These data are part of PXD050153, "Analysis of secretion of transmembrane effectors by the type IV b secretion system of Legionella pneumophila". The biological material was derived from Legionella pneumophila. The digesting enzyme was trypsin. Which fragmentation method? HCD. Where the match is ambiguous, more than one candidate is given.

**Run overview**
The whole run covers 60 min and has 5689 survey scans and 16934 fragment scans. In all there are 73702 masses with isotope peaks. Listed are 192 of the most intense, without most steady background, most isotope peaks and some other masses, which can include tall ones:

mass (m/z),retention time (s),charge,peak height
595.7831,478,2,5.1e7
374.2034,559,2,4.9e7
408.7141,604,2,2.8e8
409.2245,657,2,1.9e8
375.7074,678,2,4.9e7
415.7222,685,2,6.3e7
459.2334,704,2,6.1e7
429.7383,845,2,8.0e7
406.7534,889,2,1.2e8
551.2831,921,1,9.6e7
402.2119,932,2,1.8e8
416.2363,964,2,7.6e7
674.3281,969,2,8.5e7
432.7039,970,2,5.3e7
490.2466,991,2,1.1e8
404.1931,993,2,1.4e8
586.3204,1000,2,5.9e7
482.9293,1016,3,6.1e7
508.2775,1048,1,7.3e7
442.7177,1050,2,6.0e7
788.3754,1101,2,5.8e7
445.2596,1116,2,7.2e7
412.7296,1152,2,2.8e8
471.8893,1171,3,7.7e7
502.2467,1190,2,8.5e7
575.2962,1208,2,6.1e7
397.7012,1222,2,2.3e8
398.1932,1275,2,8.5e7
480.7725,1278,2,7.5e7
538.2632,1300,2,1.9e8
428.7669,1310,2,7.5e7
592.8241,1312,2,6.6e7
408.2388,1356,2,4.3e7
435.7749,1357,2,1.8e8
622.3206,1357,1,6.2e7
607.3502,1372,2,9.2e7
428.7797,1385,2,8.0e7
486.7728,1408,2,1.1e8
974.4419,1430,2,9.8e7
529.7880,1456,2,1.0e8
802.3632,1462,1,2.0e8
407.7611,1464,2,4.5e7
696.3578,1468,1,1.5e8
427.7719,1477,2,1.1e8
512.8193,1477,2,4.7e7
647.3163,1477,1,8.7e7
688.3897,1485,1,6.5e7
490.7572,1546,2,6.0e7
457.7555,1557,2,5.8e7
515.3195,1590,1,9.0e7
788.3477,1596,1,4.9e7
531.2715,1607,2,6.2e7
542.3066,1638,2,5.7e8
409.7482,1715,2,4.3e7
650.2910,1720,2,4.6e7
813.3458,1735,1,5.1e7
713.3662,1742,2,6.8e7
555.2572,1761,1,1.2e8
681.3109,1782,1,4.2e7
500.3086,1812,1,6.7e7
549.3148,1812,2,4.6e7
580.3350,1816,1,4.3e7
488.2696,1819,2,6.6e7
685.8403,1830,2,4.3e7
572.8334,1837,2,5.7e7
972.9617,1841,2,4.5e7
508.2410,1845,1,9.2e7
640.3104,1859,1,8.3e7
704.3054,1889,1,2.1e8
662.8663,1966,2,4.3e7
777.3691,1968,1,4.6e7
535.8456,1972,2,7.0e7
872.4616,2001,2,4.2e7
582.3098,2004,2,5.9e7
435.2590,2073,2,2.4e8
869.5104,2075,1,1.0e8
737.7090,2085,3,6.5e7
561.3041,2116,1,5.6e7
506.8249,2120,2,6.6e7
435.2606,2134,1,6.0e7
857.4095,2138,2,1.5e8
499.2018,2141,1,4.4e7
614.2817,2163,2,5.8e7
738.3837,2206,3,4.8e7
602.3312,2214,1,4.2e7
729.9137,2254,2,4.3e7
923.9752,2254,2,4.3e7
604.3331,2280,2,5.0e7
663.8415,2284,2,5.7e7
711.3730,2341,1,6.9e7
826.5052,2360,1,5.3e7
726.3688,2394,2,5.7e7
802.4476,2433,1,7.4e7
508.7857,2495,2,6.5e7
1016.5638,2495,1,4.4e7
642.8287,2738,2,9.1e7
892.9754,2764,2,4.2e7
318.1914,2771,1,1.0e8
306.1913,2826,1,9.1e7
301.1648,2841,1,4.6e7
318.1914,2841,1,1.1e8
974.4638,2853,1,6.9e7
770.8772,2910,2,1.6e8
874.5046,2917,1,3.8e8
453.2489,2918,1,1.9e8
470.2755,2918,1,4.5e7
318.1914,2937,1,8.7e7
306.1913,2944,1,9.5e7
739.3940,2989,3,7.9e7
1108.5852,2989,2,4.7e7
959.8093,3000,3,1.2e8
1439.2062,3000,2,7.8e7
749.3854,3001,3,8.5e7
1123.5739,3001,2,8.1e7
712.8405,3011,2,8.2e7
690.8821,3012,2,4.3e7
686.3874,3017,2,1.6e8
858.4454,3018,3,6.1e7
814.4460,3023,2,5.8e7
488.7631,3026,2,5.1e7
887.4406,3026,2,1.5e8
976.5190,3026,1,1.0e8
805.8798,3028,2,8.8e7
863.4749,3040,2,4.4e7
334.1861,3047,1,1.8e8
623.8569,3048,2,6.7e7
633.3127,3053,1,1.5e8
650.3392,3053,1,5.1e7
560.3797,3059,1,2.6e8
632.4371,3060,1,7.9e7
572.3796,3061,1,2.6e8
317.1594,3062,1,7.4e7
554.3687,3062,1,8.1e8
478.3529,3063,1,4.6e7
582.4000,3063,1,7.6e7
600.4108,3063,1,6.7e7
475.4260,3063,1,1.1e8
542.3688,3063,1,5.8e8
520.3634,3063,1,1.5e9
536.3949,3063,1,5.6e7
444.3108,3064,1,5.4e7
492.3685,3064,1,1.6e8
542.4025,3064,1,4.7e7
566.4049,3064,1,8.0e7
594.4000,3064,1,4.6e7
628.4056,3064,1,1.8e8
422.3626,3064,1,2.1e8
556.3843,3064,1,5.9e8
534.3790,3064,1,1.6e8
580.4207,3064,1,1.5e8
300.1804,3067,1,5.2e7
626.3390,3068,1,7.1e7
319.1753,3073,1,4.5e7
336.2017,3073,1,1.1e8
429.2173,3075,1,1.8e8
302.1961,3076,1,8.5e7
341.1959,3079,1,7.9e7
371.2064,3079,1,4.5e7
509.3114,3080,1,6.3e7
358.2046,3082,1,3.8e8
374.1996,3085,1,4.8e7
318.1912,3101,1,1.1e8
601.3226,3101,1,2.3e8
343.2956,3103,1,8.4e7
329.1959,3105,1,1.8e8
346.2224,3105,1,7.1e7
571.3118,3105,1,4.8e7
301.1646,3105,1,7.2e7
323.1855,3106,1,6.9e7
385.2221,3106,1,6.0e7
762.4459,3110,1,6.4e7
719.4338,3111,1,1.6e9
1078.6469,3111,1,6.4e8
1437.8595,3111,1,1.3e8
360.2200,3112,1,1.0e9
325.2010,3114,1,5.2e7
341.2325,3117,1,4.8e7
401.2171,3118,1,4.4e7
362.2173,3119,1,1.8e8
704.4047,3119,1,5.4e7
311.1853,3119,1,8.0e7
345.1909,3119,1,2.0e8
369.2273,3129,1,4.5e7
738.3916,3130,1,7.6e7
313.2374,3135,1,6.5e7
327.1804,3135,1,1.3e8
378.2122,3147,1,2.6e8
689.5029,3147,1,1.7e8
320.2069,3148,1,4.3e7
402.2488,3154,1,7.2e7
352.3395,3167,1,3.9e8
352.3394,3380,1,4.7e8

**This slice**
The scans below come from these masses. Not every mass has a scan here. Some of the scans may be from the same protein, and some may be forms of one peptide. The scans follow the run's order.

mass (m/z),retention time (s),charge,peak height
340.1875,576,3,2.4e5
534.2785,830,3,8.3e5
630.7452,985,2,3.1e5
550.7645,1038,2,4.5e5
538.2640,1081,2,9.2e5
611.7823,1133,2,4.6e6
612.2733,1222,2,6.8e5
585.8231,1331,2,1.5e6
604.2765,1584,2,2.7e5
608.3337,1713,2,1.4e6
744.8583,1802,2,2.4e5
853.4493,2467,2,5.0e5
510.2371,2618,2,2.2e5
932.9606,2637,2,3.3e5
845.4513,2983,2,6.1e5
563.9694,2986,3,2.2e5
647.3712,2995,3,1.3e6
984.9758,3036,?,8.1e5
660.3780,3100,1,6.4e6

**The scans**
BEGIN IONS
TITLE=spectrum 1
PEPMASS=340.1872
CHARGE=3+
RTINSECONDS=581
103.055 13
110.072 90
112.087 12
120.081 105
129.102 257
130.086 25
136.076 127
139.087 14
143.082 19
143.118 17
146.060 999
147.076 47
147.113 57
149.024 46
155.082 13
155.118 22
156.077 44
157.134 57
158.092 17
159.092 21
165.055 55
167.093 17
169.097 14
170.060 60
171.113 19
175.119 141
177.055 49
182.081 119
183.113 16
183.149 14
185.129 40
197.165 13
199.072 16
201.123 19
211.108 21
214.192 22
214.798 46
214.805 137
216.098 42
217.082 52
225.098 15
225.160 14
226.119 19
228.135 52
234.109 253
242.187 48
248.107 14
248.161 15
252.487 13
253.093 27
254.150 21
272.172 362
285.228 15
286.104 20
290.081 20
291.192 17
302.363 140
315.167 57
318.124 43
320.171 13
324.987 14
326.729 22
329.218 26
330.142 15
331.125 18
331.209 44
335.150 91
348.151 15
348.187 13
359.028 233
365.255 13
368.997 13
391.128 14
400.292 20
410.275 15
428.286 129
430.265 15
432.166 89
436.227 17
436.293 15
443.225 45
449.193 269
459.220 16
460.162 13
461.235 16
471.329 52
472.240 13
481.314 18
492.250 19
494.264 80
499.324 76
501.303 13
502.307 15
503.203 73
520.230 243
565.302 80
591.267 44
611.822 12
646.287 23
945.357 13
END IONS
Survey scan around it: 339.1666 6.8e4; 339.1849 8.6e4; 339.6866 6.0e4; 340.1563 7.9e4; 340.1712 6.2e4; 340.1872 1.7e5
Ion assignments:
175.119: y1 +R
335.150: y2 +C(+57.02)
449.193: y3 +N
225.098: y3^2+
520.230: y4 +A
591.267: y5 +A
242.187: b2 +KL
329.218: b3 +S
428.286: b4 +V
499.324: b5 +A
158.092: y1-NH3
318.124: y2-NH3
432.166: y3-NH3
503.203: y4-NH3
225.160: b2-NH3
410.275: b4-H2O
481.314: b5-H2O
214.192: a2
400.292: a4
471.329: a5
112.087: imm(R-NH3)
Likeliest peptide: KLSVAANC(+57.02)R
Reliability: 99%
Protein: NADH-quinone oxidoreductase (JBJ86_04390, A0AAN5PEI8)

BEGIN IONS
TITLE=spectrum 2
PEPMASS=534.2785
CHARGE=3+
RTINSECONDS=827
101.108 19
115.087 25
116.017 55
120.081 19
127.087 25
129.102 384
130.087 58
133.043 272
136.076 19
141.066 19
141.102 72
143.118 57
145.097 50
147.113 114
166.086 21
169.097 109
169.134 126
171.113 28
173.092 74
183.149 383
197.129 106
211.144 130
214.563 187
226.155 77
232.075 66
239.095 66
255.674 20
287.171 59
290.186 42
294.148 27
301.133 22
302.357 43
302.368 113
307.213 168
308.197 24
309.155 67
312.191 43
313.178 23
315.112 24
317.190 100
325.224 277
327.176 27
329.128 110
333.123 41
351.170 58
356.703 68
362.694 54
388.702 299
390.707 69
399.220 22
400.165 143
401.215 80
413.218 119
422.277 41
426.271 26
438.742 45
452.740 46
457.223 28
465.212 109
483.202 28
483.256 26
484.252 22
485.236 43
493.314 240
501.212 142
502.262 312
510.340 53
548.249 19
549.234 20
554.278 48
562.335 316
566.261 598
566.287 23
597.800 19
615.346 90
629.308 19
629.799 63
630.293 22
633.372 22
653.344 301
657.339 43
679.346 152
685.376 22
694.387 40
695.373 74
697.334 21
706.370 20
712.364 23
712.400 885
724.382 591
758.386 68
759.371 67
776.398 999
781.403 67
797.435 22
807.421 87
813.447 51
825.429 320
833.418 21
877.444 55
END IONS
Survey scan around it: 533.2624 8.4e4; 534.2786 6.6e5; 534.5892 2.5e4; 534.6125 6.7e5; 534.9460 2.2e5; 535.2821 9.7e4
Ion assignments:
147.113: y1 +K
294.148: y2 +M(+15.99)
351.170: y3 +G
465.212: y4 +N
566.261: y5 +T
679.346: y6 +I
776.398: y7 +P
388.702: y7^2+
877.444: y8 +T
226.155: b2 +KP
325.224: b3 +V
422.277: b4 +P
493.314: b5 +A
653.344: b6 +C(+57.02)
327.176: b6^2+
724.382: b7 +A
362.694: b7^2+
825.429: b8 +T
413.218: b8^2+
129.102: y1-H2O
130.087: y1-NH3
287.171: y3-CH4SO
401.215: y4-CH4SO
502.262: y5-CH4SO
548.249: y5-H2O
549.234: y5-NH3
615.346: y6-CH4SO
712.400: y7-CH4SO
758.386: y7-H2O
759.371: y7-NH3
356.703: y7-CH4SO^2+
813.447: y8-CH4SO
629.799: y12-H2O^2+
630.293: y12-NH3^2+
307.213: b3-H2O
308.197: b3-NH3
706.370: b7-H2O
807.421: b8-H2O
452.740: b9-H2O^2+
101.108: a1
797.435: a8
141.102: int. PA-CO
145.097: int. AT-CO
169.097: int. PA
169.134: int. PV-CO
173.092: int. AT
183.149: int. PI-CO
197.129: int. PV
211.144: int. PI
232.075: int. AC(+57.02)
312.191: int. TPI
315.112: int. C(+57.02)AT-H2O
329.128: int. PAC(+57.02)
333.123: int. C(+57.02)AT
400.165: int. PAC(+57.02)A
483.256: int. PITNG
501.212: int. PAC(+57.02)AT
133.043: imm(C(cam))
Likeliest peptide: KPVPAC(+57.02)ATPITNGM(+15.99)K
Reliability: 99%
Protein: NADH-quinone oxidoreductase (JBJ86_04390, A0AAN5PEI8)

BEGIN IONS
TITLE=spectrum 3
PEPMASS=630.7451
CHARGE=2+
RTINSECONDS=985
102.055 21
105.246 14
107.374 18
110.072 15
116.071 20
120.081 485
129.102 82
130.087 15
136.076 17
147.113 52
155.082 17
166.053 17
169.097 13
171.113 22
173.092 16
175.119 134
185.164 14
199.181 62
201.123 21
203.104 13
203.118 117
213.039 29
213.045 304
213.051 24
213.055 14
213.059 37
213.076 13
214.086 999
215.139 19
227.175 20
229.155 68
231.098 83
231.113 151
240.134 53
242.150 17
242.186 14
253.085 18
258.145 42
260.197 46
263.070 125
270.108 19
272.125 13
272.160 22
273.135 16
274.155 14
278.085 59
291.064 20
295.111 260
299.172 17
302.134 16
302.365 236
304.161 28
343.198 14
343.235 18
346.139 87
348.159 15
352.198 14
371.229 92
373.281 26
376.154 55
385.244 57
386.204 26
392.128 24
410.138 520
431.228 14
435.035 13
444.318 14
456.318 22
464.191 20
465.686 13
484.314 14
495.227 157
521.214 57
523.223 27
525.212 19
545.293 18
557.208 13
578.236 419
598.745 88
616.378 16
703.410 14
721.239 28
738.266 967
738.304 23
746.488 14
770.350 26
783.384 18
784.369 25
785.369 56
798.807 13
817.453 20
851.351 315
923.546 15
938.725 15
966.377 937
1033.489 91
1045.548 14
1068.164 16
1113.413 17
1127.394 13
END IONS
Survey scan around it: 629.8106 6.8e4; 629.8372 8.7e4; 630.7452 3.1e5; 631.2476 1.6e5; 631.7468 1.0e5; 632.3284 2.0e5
Ion assignments:
175.119: y1 +R
304.161: y2 +E
464.191: y3 +C(+57.02)
521.214: y4 +G
578.236: y5 +G
738.266: y6 +C(+57.02)
851.351: y7 +I
966.377: y8 +D
1113.413: y9 +M(+15.99)
557.208: y9^2+
295.111: b2 +FM(+15.99)
410.138: b3 +D
523.223: b4 +I
721.239: y6-NH3
525.212: y9-CH4SO^2+
231.113: b2-CH4SO
346.139: b3-CH4SO
392.128: b3-H2O
495.227: a4
598.745: precursor-CH4SO^2+
263.070: int. M(+15.99)D
376.154: int. M(+15.99)DI
102.055: imm(E)
120.081: imm(F)
Likeliest peptide: FM(+15.99)DIC(+57.02)GGC(+57.02)ER
Reliability: 99%
Protein: Bestrophin, RFP-TM, chloride channel (JBJ86_13445, A0AAN5T1N3)

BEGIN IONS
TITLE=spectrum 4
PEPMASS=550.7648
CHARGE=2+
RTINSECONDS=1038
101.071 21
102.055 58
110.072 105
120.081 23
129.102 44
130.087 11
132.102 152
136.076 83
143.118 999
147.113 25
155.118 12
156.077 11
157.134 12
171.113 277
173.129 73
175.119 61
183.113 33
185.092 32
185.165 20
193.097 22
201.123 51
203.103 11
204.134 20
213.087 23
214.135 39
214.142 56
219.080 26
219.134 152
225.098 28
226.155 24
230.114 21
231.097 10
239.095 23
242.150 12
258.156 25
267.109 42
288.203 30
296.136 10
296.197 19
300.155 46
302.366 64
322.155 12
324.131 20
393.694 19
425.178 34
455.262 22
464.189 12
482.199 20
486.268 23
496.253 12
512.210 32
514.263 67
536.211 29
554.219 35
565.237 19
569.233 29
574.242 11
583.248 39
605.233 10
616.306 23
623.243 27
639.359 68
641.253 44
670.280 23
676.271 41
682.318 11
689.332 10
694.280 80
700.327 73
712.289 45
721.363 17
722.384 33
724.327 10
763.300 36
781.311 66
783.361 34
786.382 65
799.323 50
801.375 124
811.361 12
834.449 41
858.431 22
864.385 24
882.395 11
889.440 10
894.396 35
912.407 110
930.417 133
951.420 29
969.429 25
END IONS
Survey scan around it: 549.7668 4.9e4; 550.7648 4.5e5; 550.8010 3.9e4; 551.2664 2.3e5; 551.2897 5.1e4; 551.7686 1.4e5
Ion assignments:
132.102: y1 +L
219.134: y2 +S
514.263: y5 +HSA
322.155: y6^2+ +E
700.327: y7 +G
801.375: y8 +T
930.417: y9 +E
171.113: b2 +GI
300.155: b3 +E
724.327: b7
811.361: b8 +S
882.395: b9 +A
969.429: b10 +S
201.123: y2-H2O
496.253: y5-H2O
682.318: y7-H2O
783.361: y8-H2O
912.407: y9-H2O
864.385: b9-H2O
951.420: b10-H2O
143.118: a2
203.103: int. ET-CO
213.087: int. ET-H2O
225.098: int. HS
231.097: int. ET
267.109: int. EH
296.136: int. HSA
324.131: int. GEH
425.178: int. TGEH
102.055: imm(E)
110.072: imm(H)
Likeliest peptide: GIETGEHSASL
Reliability: 99%
Protein: Tryptophan synthase beta chain (trpB, Q5ZVY4)

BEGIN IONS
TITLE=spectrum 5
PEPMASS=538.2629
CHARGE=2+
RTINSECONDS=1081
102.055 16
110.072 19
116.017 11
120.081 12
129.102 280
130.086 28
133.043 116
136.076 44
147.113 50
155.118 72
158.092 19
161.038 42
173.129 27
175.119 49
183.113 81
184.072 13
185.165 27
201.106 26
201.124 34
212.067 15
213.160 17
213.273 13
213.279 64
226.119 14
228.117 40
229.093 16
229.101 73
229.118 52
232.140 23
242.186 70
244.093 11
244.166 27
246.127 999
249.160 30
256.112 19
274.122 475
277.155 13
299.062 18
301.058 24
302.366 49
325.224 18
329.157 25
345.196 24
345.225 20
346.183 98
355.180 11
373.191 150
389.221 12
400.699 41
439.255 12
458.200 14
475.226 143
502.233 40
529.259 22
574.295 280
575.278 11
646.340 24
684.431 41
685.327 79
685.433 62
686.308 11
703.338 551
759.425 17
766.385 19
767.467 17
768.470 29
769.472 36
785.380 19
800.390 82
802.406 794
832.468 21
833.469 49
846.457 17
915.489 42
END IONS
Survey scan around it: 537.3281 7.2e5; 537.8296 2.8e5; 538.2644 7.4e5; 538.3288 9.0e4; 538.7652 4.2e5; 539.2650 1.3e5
Ion assignments:
175.119: y1 +R
232.140: y2 +G
346.183: y3 +N
475.226: y4 +E
574.295: y5 +V
703.338: y6 +E
802.406: y7 +V
915.489: y8 +L
274.122: b2 +C(+57.02)L
373.191: b3 +V
502.233: b4 +E
158.092: y1-NH3
329.157: y3-NH3
458.200: y4-NH3
685.327: y6-H2O
686.308: y6-NH3
785.380: y7-NH3
256.112: b2-H2O
355.180: b3-H2O
133.043: a1
246.127: a2
345.196: a3
529.259: precursor-H2O^2+
185.165: int. LV-CO
201.124: int. VE-CO
213.160: int. LV
229.118: int. VE
244.093: int. EN
102.055: imm(E)
Likeliest peptide: C(+57.02)LVEVENGR
Reliability: 99%
Protein: NADH-quinone oxidoreductase (JBJ86_04390, A0AAN5PEI8)

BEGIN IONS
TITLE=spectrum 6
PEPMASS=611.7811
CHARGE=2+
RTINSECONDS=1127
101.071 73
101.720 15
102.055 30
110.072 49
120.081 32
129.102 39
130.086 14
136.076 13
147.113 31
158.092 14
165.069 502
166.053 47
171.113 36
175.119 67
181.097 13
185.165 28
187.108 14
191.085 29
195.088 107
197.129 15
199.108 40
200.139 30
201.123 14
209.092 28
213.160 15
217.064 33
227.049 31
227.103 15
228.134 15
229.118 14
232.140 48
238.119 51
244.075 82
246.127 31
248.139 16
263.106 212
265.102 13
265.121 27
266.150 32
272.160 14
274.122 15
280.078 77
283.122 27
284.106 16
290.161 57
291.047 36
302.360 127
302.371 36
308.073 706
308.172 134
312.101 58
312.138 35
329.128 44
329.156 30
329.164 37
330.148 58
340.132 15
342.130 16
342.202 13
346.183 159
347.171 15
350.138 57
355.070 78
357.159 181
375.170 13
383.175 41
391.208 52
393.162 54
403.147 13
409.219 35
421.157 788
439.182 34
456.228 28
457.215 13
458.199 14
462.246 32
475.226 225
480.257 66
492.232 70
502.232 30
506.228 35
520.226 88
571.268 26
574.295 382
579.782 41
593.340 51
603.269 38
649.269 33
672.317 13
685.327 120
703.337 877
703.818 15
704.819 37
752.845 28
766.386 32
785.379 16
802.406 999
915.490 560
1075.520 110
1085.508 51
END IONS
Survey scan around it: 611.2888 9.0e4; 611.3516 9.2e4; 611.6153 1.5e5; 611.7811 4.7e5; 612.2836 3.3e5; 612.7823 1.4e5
Compared with scan 5, the neutral mass is about 147.04 Da heavier. Recurring here: scan 5's y1, y2, y3, y4, y5, y6, y7 and y8. Shifted by that mass: scan 5's b2 to 421.157 (b3 here), b3 to 520.226 (b4 here), b4 to 649.269 (b5 here).
Ion assignments:
175.119: y1 +R
232.140: y2 +G
346.183: y3 +N
475.226: y4 +E
574.295: y5 +V
703.337: y6 +E
802.406: y7 +V
915.490: y8 +L
1075.520: y9 +C(+57.02)
308.073: b2 +M(+15.99)C(+57.02)
421.157: b3 +L
520.226: b4 +V
649.269: b5 +E
158.092: y1-NH3
329.156: y3-NH3
457.215: y4-H2O
458.199: y4-NH3
685.327: y6-H2O
785.379: y7-NH3
244.075: b2-CH4SO
357.159: b3-CH4SO
403.147: b3-H2O
456.228: b4-CH4SO
280.078: a2
393.162: a3
492.232: a4
579.782: precursor-CH4SO^2+
603.269: precursor-NH3^2+
185.165: int. LV-CO
201.123: int. VE-CO
213.160: int. LV
229.118: int. VE
246.127: int. C(+57.02)L-CO
274.122: int. C(+57.02)L
342.202: int. LVE
502.232: int. C(+57.02)LVE
102.055: imm(E)
Likeliest peptide: M(+15.99)C(+57.02)LVEVENGR
Reliability: 99%
Protein: NADH-quinone oxidoreductase (JBJ86_04390, A0AAN5PEI8)

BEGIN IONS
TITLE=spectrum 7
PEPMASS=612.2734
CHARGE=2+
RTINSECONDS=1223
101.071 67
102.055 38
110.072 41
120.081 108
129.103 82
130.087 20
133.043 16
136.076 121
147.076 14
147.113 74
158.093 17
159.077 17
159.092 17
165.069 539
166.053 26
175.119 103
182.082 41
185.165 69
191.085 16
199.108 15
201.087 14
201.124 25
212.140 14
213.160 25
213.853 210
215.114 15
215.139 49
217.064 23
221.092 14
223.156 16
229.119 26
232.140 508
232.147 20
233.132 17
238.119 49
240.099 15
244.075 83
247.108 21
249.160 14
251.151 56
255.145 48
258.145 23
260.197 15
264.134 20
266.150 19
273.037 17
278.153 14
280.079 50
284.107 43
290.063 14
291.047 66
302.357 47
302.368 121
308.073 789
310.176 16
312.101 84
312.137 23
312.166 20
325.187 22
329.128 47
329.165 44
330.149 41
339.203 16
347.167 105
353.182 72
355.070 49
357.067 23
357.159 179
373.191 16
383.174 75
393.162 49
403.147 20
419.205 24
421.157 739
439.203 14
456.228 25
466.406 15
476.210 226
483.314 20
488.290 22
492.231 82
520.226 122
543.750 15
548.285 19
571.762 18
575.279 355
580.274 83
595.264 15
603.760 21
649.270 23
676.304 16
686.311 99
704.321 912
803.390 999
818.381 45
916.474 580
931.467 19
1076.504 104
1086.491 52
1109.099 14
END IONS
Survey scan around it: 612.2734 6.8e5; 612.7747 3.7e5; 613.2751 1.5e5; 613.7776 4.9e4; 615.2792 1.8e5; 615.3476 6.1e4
Relative to scan 6, this peptide measures about 0.98 Da heavier. Recurring here: that scan's b2, b3, b4, b5, y1 and y2. Moved by the same mass: that scan's y3 to 347.167, y4 to 476.210, y5 to 575.279, y6 to 704.321, y7 to 803.390.
Ion assignments:
175.119: y1 +R
232.140: y2 +G
347.167: y3 +N(+0.98)
476.210: y4 +E
575.279: y5 +V
704.321: y6 +E
803.390: y7 +V
916.474: y8 +L
1076.504: y9 +C(+57.02)
308.073: b2 +M(+15.99)C(+57.02)
421.157: b3 +L
520.226: b4 +V
649.270: b5 +E
158.093: y1-NH3
215.114: y2-NH3
686.311: y6-H2O
244.075: b2-CH4SO
290.063: b2-H2O
357.159: b3-CH4SO
403.147: b3-H2O
456.228: b4-CH4SO
280.079: a2
393.162: a3
492.231: a4
580.274: precursor-CH4SO^2+
603.760: precursor-NH3^2+
185.165: int. LV-CO
201.124: int. VE-CO
213.160: int. LV
229.119: int. VE
373.191: int. C(+57.02)LV
102.055: imm(E)
133.043: imm(C(cam))
Likeliest peptide: M(+15.99)C(+57.02)LVEVEN(+0.98)GR
Reliability: 99%
Protein: NADH-quinone oxidoreductase (JBJ86_04390, A0AAN5PEI8)

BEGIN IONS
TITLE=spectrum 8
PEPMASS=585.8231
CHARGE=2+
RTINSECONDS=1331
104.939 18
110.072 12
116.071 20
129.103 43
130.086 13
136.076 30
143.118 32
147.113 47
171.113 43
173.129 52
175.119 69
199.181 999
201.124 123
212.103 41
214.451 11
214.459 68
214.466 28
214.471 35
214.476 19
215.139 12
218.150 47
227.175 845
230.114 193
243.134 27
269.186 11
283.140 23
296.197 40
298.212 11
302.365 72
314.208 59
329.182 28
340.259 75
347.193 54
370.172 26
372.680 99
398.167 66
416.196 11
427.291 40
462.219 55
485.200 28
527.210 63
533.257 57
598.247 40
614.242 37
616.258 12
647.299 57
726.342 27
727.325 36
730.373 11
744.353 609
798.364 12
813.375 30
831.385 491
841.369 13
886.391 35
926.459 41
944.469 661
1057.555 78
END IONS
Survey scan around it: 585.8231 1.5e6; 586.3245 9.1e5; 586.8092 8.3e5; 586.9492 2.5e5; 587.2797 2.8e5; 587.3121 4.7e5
Ion assignments:
147.113: y1 +K
218.150: y2 +A
347.193: y3 +E
462.219: y4 +D
533.257: y5 +A
647.299: y6 +N
744.353: y7 +P
372.680: y7^2+
831.385: y8 +S
416.196: y8^2+
944.469: y9 +L
1057.555: y10 +L
227.175: b2 +IL
340.259: b3 +L
427.291: b4 +S
129.103: y1-H2O
130.086: y1-NH3
201.124: y2-NH3
329.182: y3-H2O
726.342: y7-H2O
727.325: y7-NH3
813.375: y8-H2O
926.459: y9-H2O
199.181: a2
212.103: int. PN
283.140: int. PNA
296.197: int. LLS-H2O
314.208: int. LLS
370.172: int. SPNA
398.167: int. PNAD
527.210: int. PNADE
598.247: int. PNADEA
Likeliest peptide: ILLSPNADEAK
Reliability: 99%
Protein: Bestrophin, RFP-TM, chloride channel (JBJ86_13445, A0AAN5T1N3)

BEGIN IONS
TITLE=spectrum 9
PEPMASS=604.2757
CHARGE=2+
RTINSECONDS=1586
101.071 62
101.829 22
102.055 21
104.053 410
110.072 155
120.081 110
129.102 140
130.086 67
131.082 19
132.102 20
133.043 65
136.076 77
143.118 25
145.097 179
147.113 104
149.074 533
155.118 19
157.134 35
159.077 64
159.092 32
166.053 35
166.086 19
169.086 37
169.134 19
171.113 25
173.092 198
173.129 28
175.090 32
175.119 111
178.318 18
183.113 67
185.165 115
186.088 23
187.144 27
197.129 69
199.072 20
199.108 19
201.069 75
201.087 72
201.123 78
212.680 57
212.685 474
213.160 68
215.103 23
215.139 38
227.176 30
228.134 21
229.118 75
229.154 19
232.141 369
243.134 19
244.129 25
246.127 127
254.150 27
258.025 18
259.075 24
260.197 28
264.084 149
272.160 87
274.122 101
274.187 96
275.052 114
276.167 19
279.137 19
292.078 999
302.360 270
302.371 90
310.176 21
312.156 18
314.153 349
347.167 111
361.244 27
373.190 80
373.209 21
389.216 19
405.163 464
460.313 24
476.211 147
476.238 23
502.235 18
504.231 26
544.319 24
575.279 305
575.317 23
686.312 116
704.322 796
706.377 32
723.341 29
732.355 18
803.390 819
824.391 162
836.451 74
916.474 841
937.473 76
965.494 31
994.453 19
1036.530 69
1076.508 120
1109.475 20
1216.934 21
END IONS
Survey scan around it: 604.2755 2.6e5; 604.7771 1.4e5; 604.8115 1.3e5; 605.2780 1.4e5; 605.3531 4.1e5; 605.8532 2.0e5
Against scan 7, this peptide measures about 16.00 Da lighter. Shared peaks include that scan's y2, y3, y4, y5, y6, y7, y8 and y9. Moved by the same mass: that scan's b2 to 292.078, b3 to 405.163, b4 to 504.231.
Ion assignments:
175.119: y1 +R
232.141: y2 +G
347.167: y3 +N(+0.98)
476.211: y4 +E
575.279: y5 +V
704.322: y6 +E
803.390: y7 +V
916.474: y8 +L
1076.508: y9 +C(+57.02)
292.078: b2 +MC(+57.02)
405.163: b3 +L
504.231: b4 +V
279.137: y5-H2O^2+
686.312: y6-H2O
264.084: a2
476.238: a4
185.165: int. LV-CO
201.123: int. VE-CO
213.160: int. LV
229.118: int. VE
246.127: int. C(+57.02)L-CO
274.122: int. C(+57.02)L
373.190: int. C(+57.02)LV
502.235: int. C(+57.02)LVE
102.055: imm(E)
104.053: imm(M)
133.043: imm(C(cam))
Likeliest peptide: MC(+57.02)LVEVEN(+0.98)GR
Reliability: 99%
Protein: NADH-quinone oxidoreductase (JBJ86_04390, A0AAN5PEI8)

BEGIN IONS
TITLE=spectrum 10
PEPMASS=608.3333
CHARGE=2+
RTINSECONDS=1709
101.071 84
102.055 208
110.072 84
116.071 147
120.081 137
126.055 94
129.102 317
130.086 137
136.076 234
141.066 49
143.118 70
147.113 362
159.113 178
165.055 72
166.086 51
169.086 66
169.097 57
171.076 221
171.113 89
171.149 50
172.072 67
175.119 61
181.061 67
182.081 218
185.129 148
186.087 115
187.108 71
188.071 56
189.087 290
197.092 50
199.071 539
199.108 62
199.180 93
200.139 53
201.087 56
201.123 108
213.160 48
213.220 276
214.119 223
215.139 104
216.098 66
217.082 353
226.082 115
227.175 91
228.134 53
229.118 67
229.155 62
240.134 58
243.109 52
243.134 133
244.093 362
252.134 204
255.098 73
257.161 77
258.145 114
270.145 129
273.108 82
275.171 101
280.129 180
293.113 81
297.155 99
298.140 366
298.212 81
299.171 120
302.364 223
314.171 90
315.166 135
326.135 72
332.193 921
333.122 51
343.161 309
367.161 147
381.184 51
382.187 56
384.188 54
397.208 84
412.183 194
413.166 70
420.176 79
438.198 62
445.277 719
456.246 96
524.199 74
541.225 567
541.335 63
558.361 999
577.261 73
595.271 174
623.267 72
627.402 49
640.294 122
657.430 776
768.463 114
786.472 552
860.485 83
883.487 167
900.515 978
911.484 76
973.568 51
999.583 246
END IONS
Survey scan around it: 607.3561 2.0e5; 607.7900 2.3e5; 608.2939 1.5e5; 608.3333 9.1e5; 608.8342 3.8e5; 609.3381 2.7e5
Ion assignments:
147.113: y1 +K
275.171: y2 +Q
332.193: y3 +G
445.277: y4 +L
558.361: y5 +L
657.430: y6 +V
786.472: y7 +E
900.515: y8 +N
999.583: y9 +V
217.082: b2 +ES
129.102: y1-H2O
130.086: y1-NH3
257.161: y2-H2O
258.145: y2-NH3
315.166: y3-NH3
541.335: y5-NH3
768.463: y7-H2O
883.487: y8-NH3
199.071: b2-H2O
298.140: b3-H2O
412.183: b4-H2O
413.166: b4-NH3
541.225: b5-H2O
640.294: b6-H2O
102.055: a1
189.087: a2
143.118: int. LG-CO
159.113: int. SV-CO
169.097: int. SV-H2O
171.113: int. LG
186.087: int. GQ
187.108: int. SV
199.180: int. LL-CO
201.123: int. EV-CO
213.160: int. VL
214.119: int. VN
216.098: int. NE-CO
226.082: int. NE-H2O
227.175: int. LL
229.118: int. EV
244.093: int. NE
299.171: int. LGQ
343.161: int. VNE
456.246: int. NEVL
101.071: imm(Q)
Likeliest peptide: ESVNEVLLGQK
Reliability: 99%
Protein: Bestrophin, RFP-TM, chloride channel (JBJ86_13445, A0AAN5T1N3)

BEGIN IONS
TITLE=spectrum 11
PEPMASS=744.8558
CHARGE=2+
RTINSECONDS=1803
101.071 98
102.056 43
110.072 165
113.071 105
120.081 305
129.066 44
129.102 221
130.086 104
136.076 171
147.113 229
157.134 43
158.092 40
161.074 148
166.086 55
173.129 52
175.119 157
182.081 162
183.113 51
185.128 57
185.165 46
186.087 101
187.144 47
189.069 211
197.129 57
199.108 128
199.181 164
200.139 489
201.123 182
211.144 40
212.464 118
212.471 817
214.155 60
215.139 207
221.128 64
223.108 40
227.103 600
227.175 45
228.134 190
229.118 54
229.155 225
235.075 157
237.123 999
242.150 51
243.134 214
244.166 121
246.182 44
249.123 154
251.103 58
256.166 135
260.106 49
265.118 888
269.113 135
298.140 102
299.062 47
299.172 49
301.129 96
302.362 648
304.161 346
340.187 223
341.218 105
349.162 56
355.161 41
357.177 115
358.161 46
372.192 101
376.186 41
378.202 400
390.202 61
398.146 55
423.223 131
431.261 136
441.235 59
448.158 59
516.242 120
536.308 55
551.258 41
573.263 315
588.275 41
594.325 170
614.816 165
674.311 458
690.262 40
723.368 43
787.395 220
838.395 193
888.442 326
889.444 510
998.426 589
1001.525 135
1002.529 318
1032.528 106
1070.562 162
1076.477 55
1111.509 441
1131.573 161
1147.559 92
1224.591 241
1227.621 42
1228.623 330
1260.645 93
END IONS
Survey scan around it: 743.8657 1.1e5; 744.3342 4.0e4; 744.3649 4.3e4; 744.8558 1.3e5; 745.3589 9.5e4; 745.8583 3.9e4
Ion assignments:
147.113: y1 +K
246.182: y2 +V
431.261: y4 +GQ
594.325: y5 +Y
723.368: y6 +E
838.395: y7 +D
998.426: y8 +C(+57.02)
1111.509: y9 +L
1224.591: y10 +L
265.118: b2 +TY
378.202: b3 +L
129.102: y1-H2O
130.086: y1-NH3
229.155: y2-NH3
237.123: a2
101.071: imm(Q)
102.056: imm(E)
136.076: imm(Y)
Likeliest peptide: TYLLC(+57.02)DEYGQVK
Reliability: 99%
Protein: Tryptophan synthase beta chain (trpB, Q5ZVY4)

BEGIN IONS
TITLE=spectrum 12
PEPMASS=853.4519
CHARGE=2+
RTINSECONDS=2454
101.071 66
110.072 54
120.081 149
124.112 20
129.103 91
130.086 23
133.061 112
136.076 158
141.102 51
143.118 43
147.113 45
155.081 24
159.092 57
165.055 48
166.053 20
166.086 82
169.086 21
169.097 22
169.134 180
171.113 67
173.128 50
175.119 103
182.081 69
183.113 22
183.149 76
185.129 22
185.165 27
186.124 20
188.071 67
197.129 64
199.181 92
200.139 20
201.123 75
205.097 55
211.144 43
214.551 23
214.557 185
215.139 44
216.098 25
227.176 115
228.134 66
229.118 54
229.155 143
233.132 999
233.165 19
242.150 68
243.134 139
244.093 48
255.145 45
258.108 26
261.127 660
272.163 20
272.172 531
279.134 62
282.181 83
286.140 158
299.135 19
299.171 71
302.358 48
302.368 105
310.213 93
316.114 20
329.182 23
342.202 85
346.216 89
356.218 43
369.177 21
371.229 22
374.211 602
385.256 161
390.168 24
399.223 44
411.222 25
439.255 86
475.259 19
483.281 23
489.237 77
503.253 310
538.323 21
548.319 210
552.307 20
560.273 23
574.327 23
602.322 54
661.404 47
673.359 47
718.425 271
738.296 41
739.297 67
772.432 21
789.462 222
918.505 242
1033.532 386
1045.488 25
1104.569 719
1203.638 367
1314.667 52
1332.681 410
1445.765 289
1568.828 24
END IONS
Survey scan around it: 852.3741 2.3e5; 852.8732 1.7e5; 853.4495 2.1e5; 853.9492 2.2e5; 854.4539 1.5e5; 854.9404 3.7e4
Ion assignments:
175.119: y1 +R
272.172: y2 +P
385.256: y3 +I
548.319: y4 +Y
661.404: y5 +I
718.425: y6 +G
789.462: y7 +A
918.505: y8 +E
1033.532: y9 +D
1104.569: y10 +A
1203.638: y11 +V
1332.681: y12 +E
1445.765: y13 +I
261.127: b2 +M(+15.99)I
374.211: b3 +I
503.253: b4 +E
602.322: b5 +V
673.359: b6 +A
1045.488: b10
255.145: y2-NH3
772.432: y7-NH3
1314.667: y12-H2O
197.129: b2-CH4SO
310.213: b3-CH4SO
439.255: b4-CH4SO
538.323: b5-CH4SO
233.132: a2
346.216: a3
475.259: a4
574.327: a5
143.118: int. VA-CO
171.113: int. VA
183.149: int. IP-CO
199.181: int. II-CO
201.123: int. EV-CO
211.144: int. IP
215.139: int. IE-CO
227.176: int. II
229.118: int. EV
242.150: int. AGI
243.134: int. IE
258.108: int. EAG
286.140: int. VAD
316.114: int. ADE
342.202: int. IEV
356.218: int. IIE
136.076: imm(Y)
Likeliest peptide: M(+15.99)IIEVADEAGIYIPR
Reliability: 90%
Protein: NADH-quinone oxidoreductase (JBJ86_04390, A0AAN5PEI8)

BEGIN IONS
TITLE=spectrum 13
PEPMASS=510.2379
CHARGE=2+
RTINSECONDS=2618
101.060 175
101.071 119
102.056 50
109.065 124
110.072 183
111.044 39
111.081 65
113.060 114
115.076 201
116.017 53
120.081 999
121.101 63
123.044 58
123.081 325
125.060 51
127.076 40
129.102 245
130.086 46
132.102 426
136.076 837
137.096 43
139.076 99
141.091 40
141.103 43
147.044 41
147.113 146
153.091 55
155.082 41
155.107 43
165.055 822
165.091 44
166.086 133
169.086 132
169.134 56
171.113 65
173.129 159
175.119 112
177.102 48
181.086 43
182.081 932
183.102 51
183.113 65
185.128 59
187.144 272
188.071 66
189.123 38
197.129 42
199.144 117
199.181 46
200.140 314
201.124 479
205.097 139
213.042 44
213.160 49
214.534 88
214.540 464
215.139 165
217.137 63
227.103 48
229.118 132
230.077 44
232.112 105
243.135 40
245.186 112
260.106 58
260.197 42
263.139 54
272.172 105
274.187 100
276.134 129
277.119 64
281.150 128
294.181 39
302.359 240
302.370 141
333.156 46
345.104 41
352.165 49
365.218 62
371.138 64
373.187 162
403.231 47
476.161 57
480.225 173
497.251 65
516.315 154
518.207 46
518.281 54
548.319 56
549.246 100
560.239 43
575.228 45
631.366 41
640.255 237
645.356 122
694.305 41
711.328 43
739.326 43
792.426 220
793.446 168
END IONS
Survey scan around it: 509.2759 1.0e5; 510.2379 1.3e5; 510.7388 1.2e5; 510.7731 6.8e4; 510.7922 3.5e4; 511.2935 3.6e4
Ion assignments:
182.081: y1 +Y
281.150: y2 +V
205.097: b2 +FG
352.165: b3 +F
480.225: b4 +Q
640.255: b5 +C(+57.02)
739.326: b6 +V
263.139: y2-H2O
177.102: a2
711.328: a6
333.156: int. GFQ
101.071: imm(Q)
120.081: imm(F)
136.076: imm(Y)
Likeliest peptide: FGFQC(+57.02)VVY
Reliability: 99%
Protein: Tryptophan synthase beta chain (trpB, Q5ZVY4)

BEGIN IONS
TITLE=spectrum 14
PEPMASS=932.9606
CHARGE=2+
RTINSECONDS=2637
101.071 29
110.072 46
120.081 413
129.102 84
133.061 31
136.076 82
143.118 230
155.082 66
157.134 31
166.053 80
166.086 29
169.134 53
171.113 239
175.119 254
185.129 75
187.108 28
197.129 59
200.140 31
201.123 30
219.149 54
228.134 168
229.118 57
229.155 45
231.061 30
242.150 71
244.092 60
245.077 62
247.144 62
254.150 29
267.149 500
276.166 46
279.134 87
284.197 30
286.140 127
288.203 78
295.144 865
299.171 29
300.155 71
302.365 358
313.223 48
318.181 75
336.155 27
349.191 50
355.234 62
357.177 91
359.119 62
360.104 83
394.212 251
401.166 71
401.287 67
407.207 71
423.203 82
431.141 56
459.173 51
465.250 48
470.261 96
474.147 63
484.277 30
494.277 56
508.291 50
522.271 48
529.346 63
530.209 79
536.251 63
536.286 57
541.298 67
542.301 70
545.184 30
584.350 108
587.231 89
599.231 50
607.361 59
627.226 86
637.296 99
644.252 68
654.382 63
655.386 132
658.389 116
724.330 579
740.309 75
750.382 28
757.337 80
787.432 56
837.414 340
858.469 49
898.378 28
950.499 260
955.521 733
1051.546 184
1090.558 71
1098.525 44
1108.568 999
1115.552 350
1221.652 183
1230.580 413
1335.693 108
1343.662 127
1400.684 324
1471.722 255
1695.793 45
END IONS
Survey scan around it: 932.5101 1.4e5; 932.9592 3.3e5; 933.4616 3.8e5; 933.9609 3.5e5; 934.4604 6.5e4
Ion assignments: nothing assigned
Likeliest peptide: no reliable match

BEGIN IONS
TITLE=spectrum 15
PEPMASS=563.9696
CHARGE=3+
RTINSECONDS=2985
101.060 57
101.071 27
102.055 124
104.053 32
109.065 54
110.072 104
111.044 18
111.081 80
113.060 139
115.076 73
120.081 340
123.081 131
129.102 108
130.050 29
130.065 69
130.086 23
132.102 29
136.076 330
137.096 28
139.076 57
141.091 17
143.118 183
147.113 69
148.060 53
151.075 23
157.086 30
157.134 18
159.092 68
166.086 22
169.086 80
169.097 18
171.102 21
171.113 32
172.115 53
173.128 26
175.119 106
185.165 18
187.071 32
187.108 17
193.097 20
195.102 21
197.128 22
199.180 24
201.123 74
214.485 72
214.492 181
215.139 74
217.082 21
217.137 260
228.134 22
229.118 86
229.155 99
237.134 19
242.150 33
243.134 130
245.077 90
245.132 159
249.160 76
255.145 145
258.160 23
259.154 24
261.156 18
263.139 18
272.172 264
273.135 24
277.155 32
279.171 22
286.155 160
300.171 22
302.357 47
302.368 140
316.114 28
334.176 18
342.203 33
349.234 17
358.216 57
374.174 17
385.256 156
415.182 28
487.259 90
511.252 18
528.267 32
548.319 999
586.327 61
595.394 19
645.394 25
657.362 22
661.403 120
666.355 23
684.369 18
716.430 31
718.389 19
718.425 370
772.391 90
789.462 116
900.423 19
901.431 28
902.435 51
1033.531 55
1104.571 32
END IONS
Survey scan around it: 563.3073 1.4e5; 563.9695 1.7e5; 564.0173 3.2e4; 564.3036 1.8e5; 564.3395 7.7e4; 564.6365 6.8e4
Against scan 12, this peptide measures about 16.00 Da lighter. Shared peaks include that scan's y2, y3, y4, y5, y6, y7, y9 and y10. Shifted by that mass: scan 12's b2 to 245.132, b3 to 358.216, b4 to 487.259, b5 to 586.327, b6 to 657.362.
Ion assignments:
175.119: y1 +R
272.172: y2 +P
385.256: y3 +I
548.319: y4 +Y
661.403: y5 +I
718.425: y6 +G
789.462: y7 +A
1033.531: y9 +DE
1104.571: y10 +A
245.132: b2 +MI
358.216: b3 +I
487.259: b4 +E
586.327: b5 +V
657.362: b6 +A
772.391: b7 +D
901.431: b8 +E
255.145: y2-NH3
217.137: a2
143.118: int. VA-CO
171.113: int. VA
187.071: int. AD
201.123: int. EV-CO
215.139: int. IE-CO
217.082: int. DE-CO
229.118: int. EV
242.150: int. AGI
243.134: int. IE
245.077: int. DE
249.160: int. IY-CO
277.155: int. IY
316.114: int. ADE
334.176: int. GIY
342.203: int. IEV
415.182: int. EVAD
102.055: imm(E)
104.053: imm(M)
136.076: imm(Y)
Likeliest peptide: MIIEVADEAGIYIPR
Reliability: 99%
Protein: NADH-quinone oxidoreductase (JBJ86_04390, A0AAN5PEI8)

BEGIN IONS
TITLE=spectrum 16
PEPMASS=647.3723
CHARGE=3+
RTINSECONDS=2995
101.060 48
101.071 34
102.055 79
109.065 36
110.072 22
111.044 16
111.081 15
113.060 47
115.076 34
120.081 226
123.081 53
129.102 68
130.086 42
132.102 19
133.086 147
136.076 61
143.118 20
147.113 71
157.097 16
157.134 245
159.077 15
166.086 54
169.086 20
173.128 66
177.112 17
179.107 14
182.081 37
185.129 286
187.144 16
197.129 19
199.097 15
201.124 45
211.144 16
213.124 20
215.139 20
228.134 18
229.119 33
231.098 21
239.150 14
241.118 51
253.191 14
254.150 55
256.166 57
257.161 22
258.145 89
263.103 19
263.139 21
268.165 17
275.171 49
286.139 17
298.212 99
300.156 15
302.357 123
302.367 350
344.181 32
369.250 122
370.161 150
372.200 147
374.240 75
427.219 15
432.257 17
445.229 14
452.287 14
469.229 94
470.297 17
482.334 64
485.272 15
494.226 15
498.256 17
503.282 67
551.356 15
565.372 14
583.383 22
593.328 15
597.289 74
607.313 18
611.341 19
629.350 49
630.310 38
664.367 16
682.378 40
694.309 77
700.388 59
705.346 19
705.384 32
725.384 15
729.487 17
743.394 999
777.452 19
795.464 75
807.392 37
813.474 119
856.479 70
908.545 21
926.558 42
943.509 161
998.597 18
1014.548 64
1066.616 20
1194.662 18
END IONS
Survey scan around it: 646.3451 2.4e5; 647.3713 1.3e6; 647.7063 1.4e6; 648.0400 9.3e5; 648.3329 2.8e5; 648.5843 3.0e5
Ion assignments:
147.113: y1 +K
275.171: y2 +Q
374.240: y3 +V
503.282: y4 +E
743.394: y6 +PE(+14.02)
372.200: y6^2+
856.479: y7 +L
943.509: y8 +S
1014.548: y9 +A
185.129: b2 +LA
298.212: b3 +L
369.250: b4 +A
482.334: b5 +L
583.383: b6 +T
813.474: b8 +SE(+14.02)
926.558: b9 +L
129.102: y1-H2O
130.086: y1-NH3
257.161: y2-H2O
258.145: y2-NH3
485.272: y4-H2O
725.384: y6-H2O
565.372: b6-H2O
795.464: b8-H2O
908.545: b9-H2O
1066.616: b11-H2O
157.134: a2
159.077: int. AS
173.128: int. SL-CO
187.144: int. LT-CO
197.129: int. LT-H2O
201.124: int. SL
211.144: int. LP
213.124: int. PE(+14.02)-CO
215.139: int. LT
228.134: int. VQ
229.119: int. EV
231.098: int. SE(+14.02)
241.118: int. PE(+14.02)
256.166: int. ALA
344.181: int. SE(+14.02)L
370.161: int. PE(+14.02)E
445.229: int. LTSE(+14.02)
469.229: int. PE(+14.02)EV
597.289: int. PE(+14.02)EVQ
101.071: imm(Q)
102.055: imm(E)
Likeliest peptide: LALALTSE(+14.02)LASLPE(+14.02)EVQK
Reliability: 85%
Protein: a variant or close relative of NADH-quinone oxidoreductase (JBJ86_04390, A0AAN5PEI8)

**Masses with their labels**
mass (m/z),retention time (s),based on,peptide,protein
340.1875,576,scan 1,KLSVAANC(+57.02)R,NADH-quinone oxidoreductase (A0AAN5PEI8)
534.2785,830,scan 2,KPVPAC(+57.02)ATPITNGM(+15.99)K,NADH-quinone oxidoreductase (A0AAN5PEI8)
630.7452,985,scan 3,FM(+15.99)DIC(+57.02)GGC(+57.02)ER,"Bestrophin, RFP-TM, chloride channel (A0AAN5T1N3)"
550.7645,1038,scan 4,GIETGEHSASL,trpB
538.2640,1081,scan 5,C(+57.02)LVEVENGR,NADH-quinone oxidoreductase (A0AAN5PEI8)
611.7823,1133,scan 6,M(+15.99)C(+57.02)LVEVENGR,NADH-quinone oxidoreductase (A0AAN5PEI8)
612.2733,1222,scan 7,M(+15.99)C(+57.02)LVEVEN(+0.98)GR,NADH-quinone oxidoreductase (A0AAN5PEI8)
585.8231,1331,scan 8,ILLSPNADEAK,"Bestrophin, RFP-TM, chloride channel (A0AAN5T1N3)"
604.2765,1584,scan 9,MC(+57.02)LVEVEN(+0.98)GR,NADH-quinone oxidoreductase (A0AAN5PEI8)
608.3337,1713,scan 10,ESVNEVLLGQK,"Bestrophin, RFP-TM, chloride channel (A0AAN5T1N3)"
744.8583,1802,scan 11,TYLLC(+57.02)DEYGQVK,trpB
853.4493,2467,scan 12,M(+15.99)IIEVADEAGIYIPR,NADH-quinone oxidoreductase (A0AAN5PEI8)
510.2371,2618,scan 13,FGFQC(+57.02)VVY,trpB
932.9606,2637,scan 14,unknown,-
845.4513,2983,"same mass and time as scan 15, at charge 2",MIIEVADEAGIYIPR,NADH-quinone oxidoreductase (A0AAN5PEI8)
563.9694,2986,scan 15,MIIEVADEAGIYIPR,NADH-quinone oxidoreductase (A0AAN5PEI8)
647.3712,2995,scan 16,LALALTSE(+14.02)LASLPE(+14.02)EVQK,a variant or close relative of NADH-quinone oxidoreductase (A0AAN5PEI8)
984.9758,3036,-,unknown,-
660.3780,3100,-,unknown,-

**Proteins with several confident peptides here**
- Scans 1, 2, 5, 6, 7, 9, 12, 15 and 16: 6 peptides of NADH-quinone oxidoreductase (JBJ86_04390, A0AAN5PEI8) or of its close relatives.
- Scans 3, 8 and 10: 3 peptides of Bestrophin, RFP-TM, chloride channel (JBJ86_13445, A0AAN5T1N3). These scans cover residues 96-106, 179-188 and 268-278 of its 286 residues.
- Scans 4, 11 and 13: 3 peptides of Tryptophan synthase beta chain (trpB, Q5ZVY4). These scans cover residues 131-138, 266-276 and 289-300 of its 399 residues.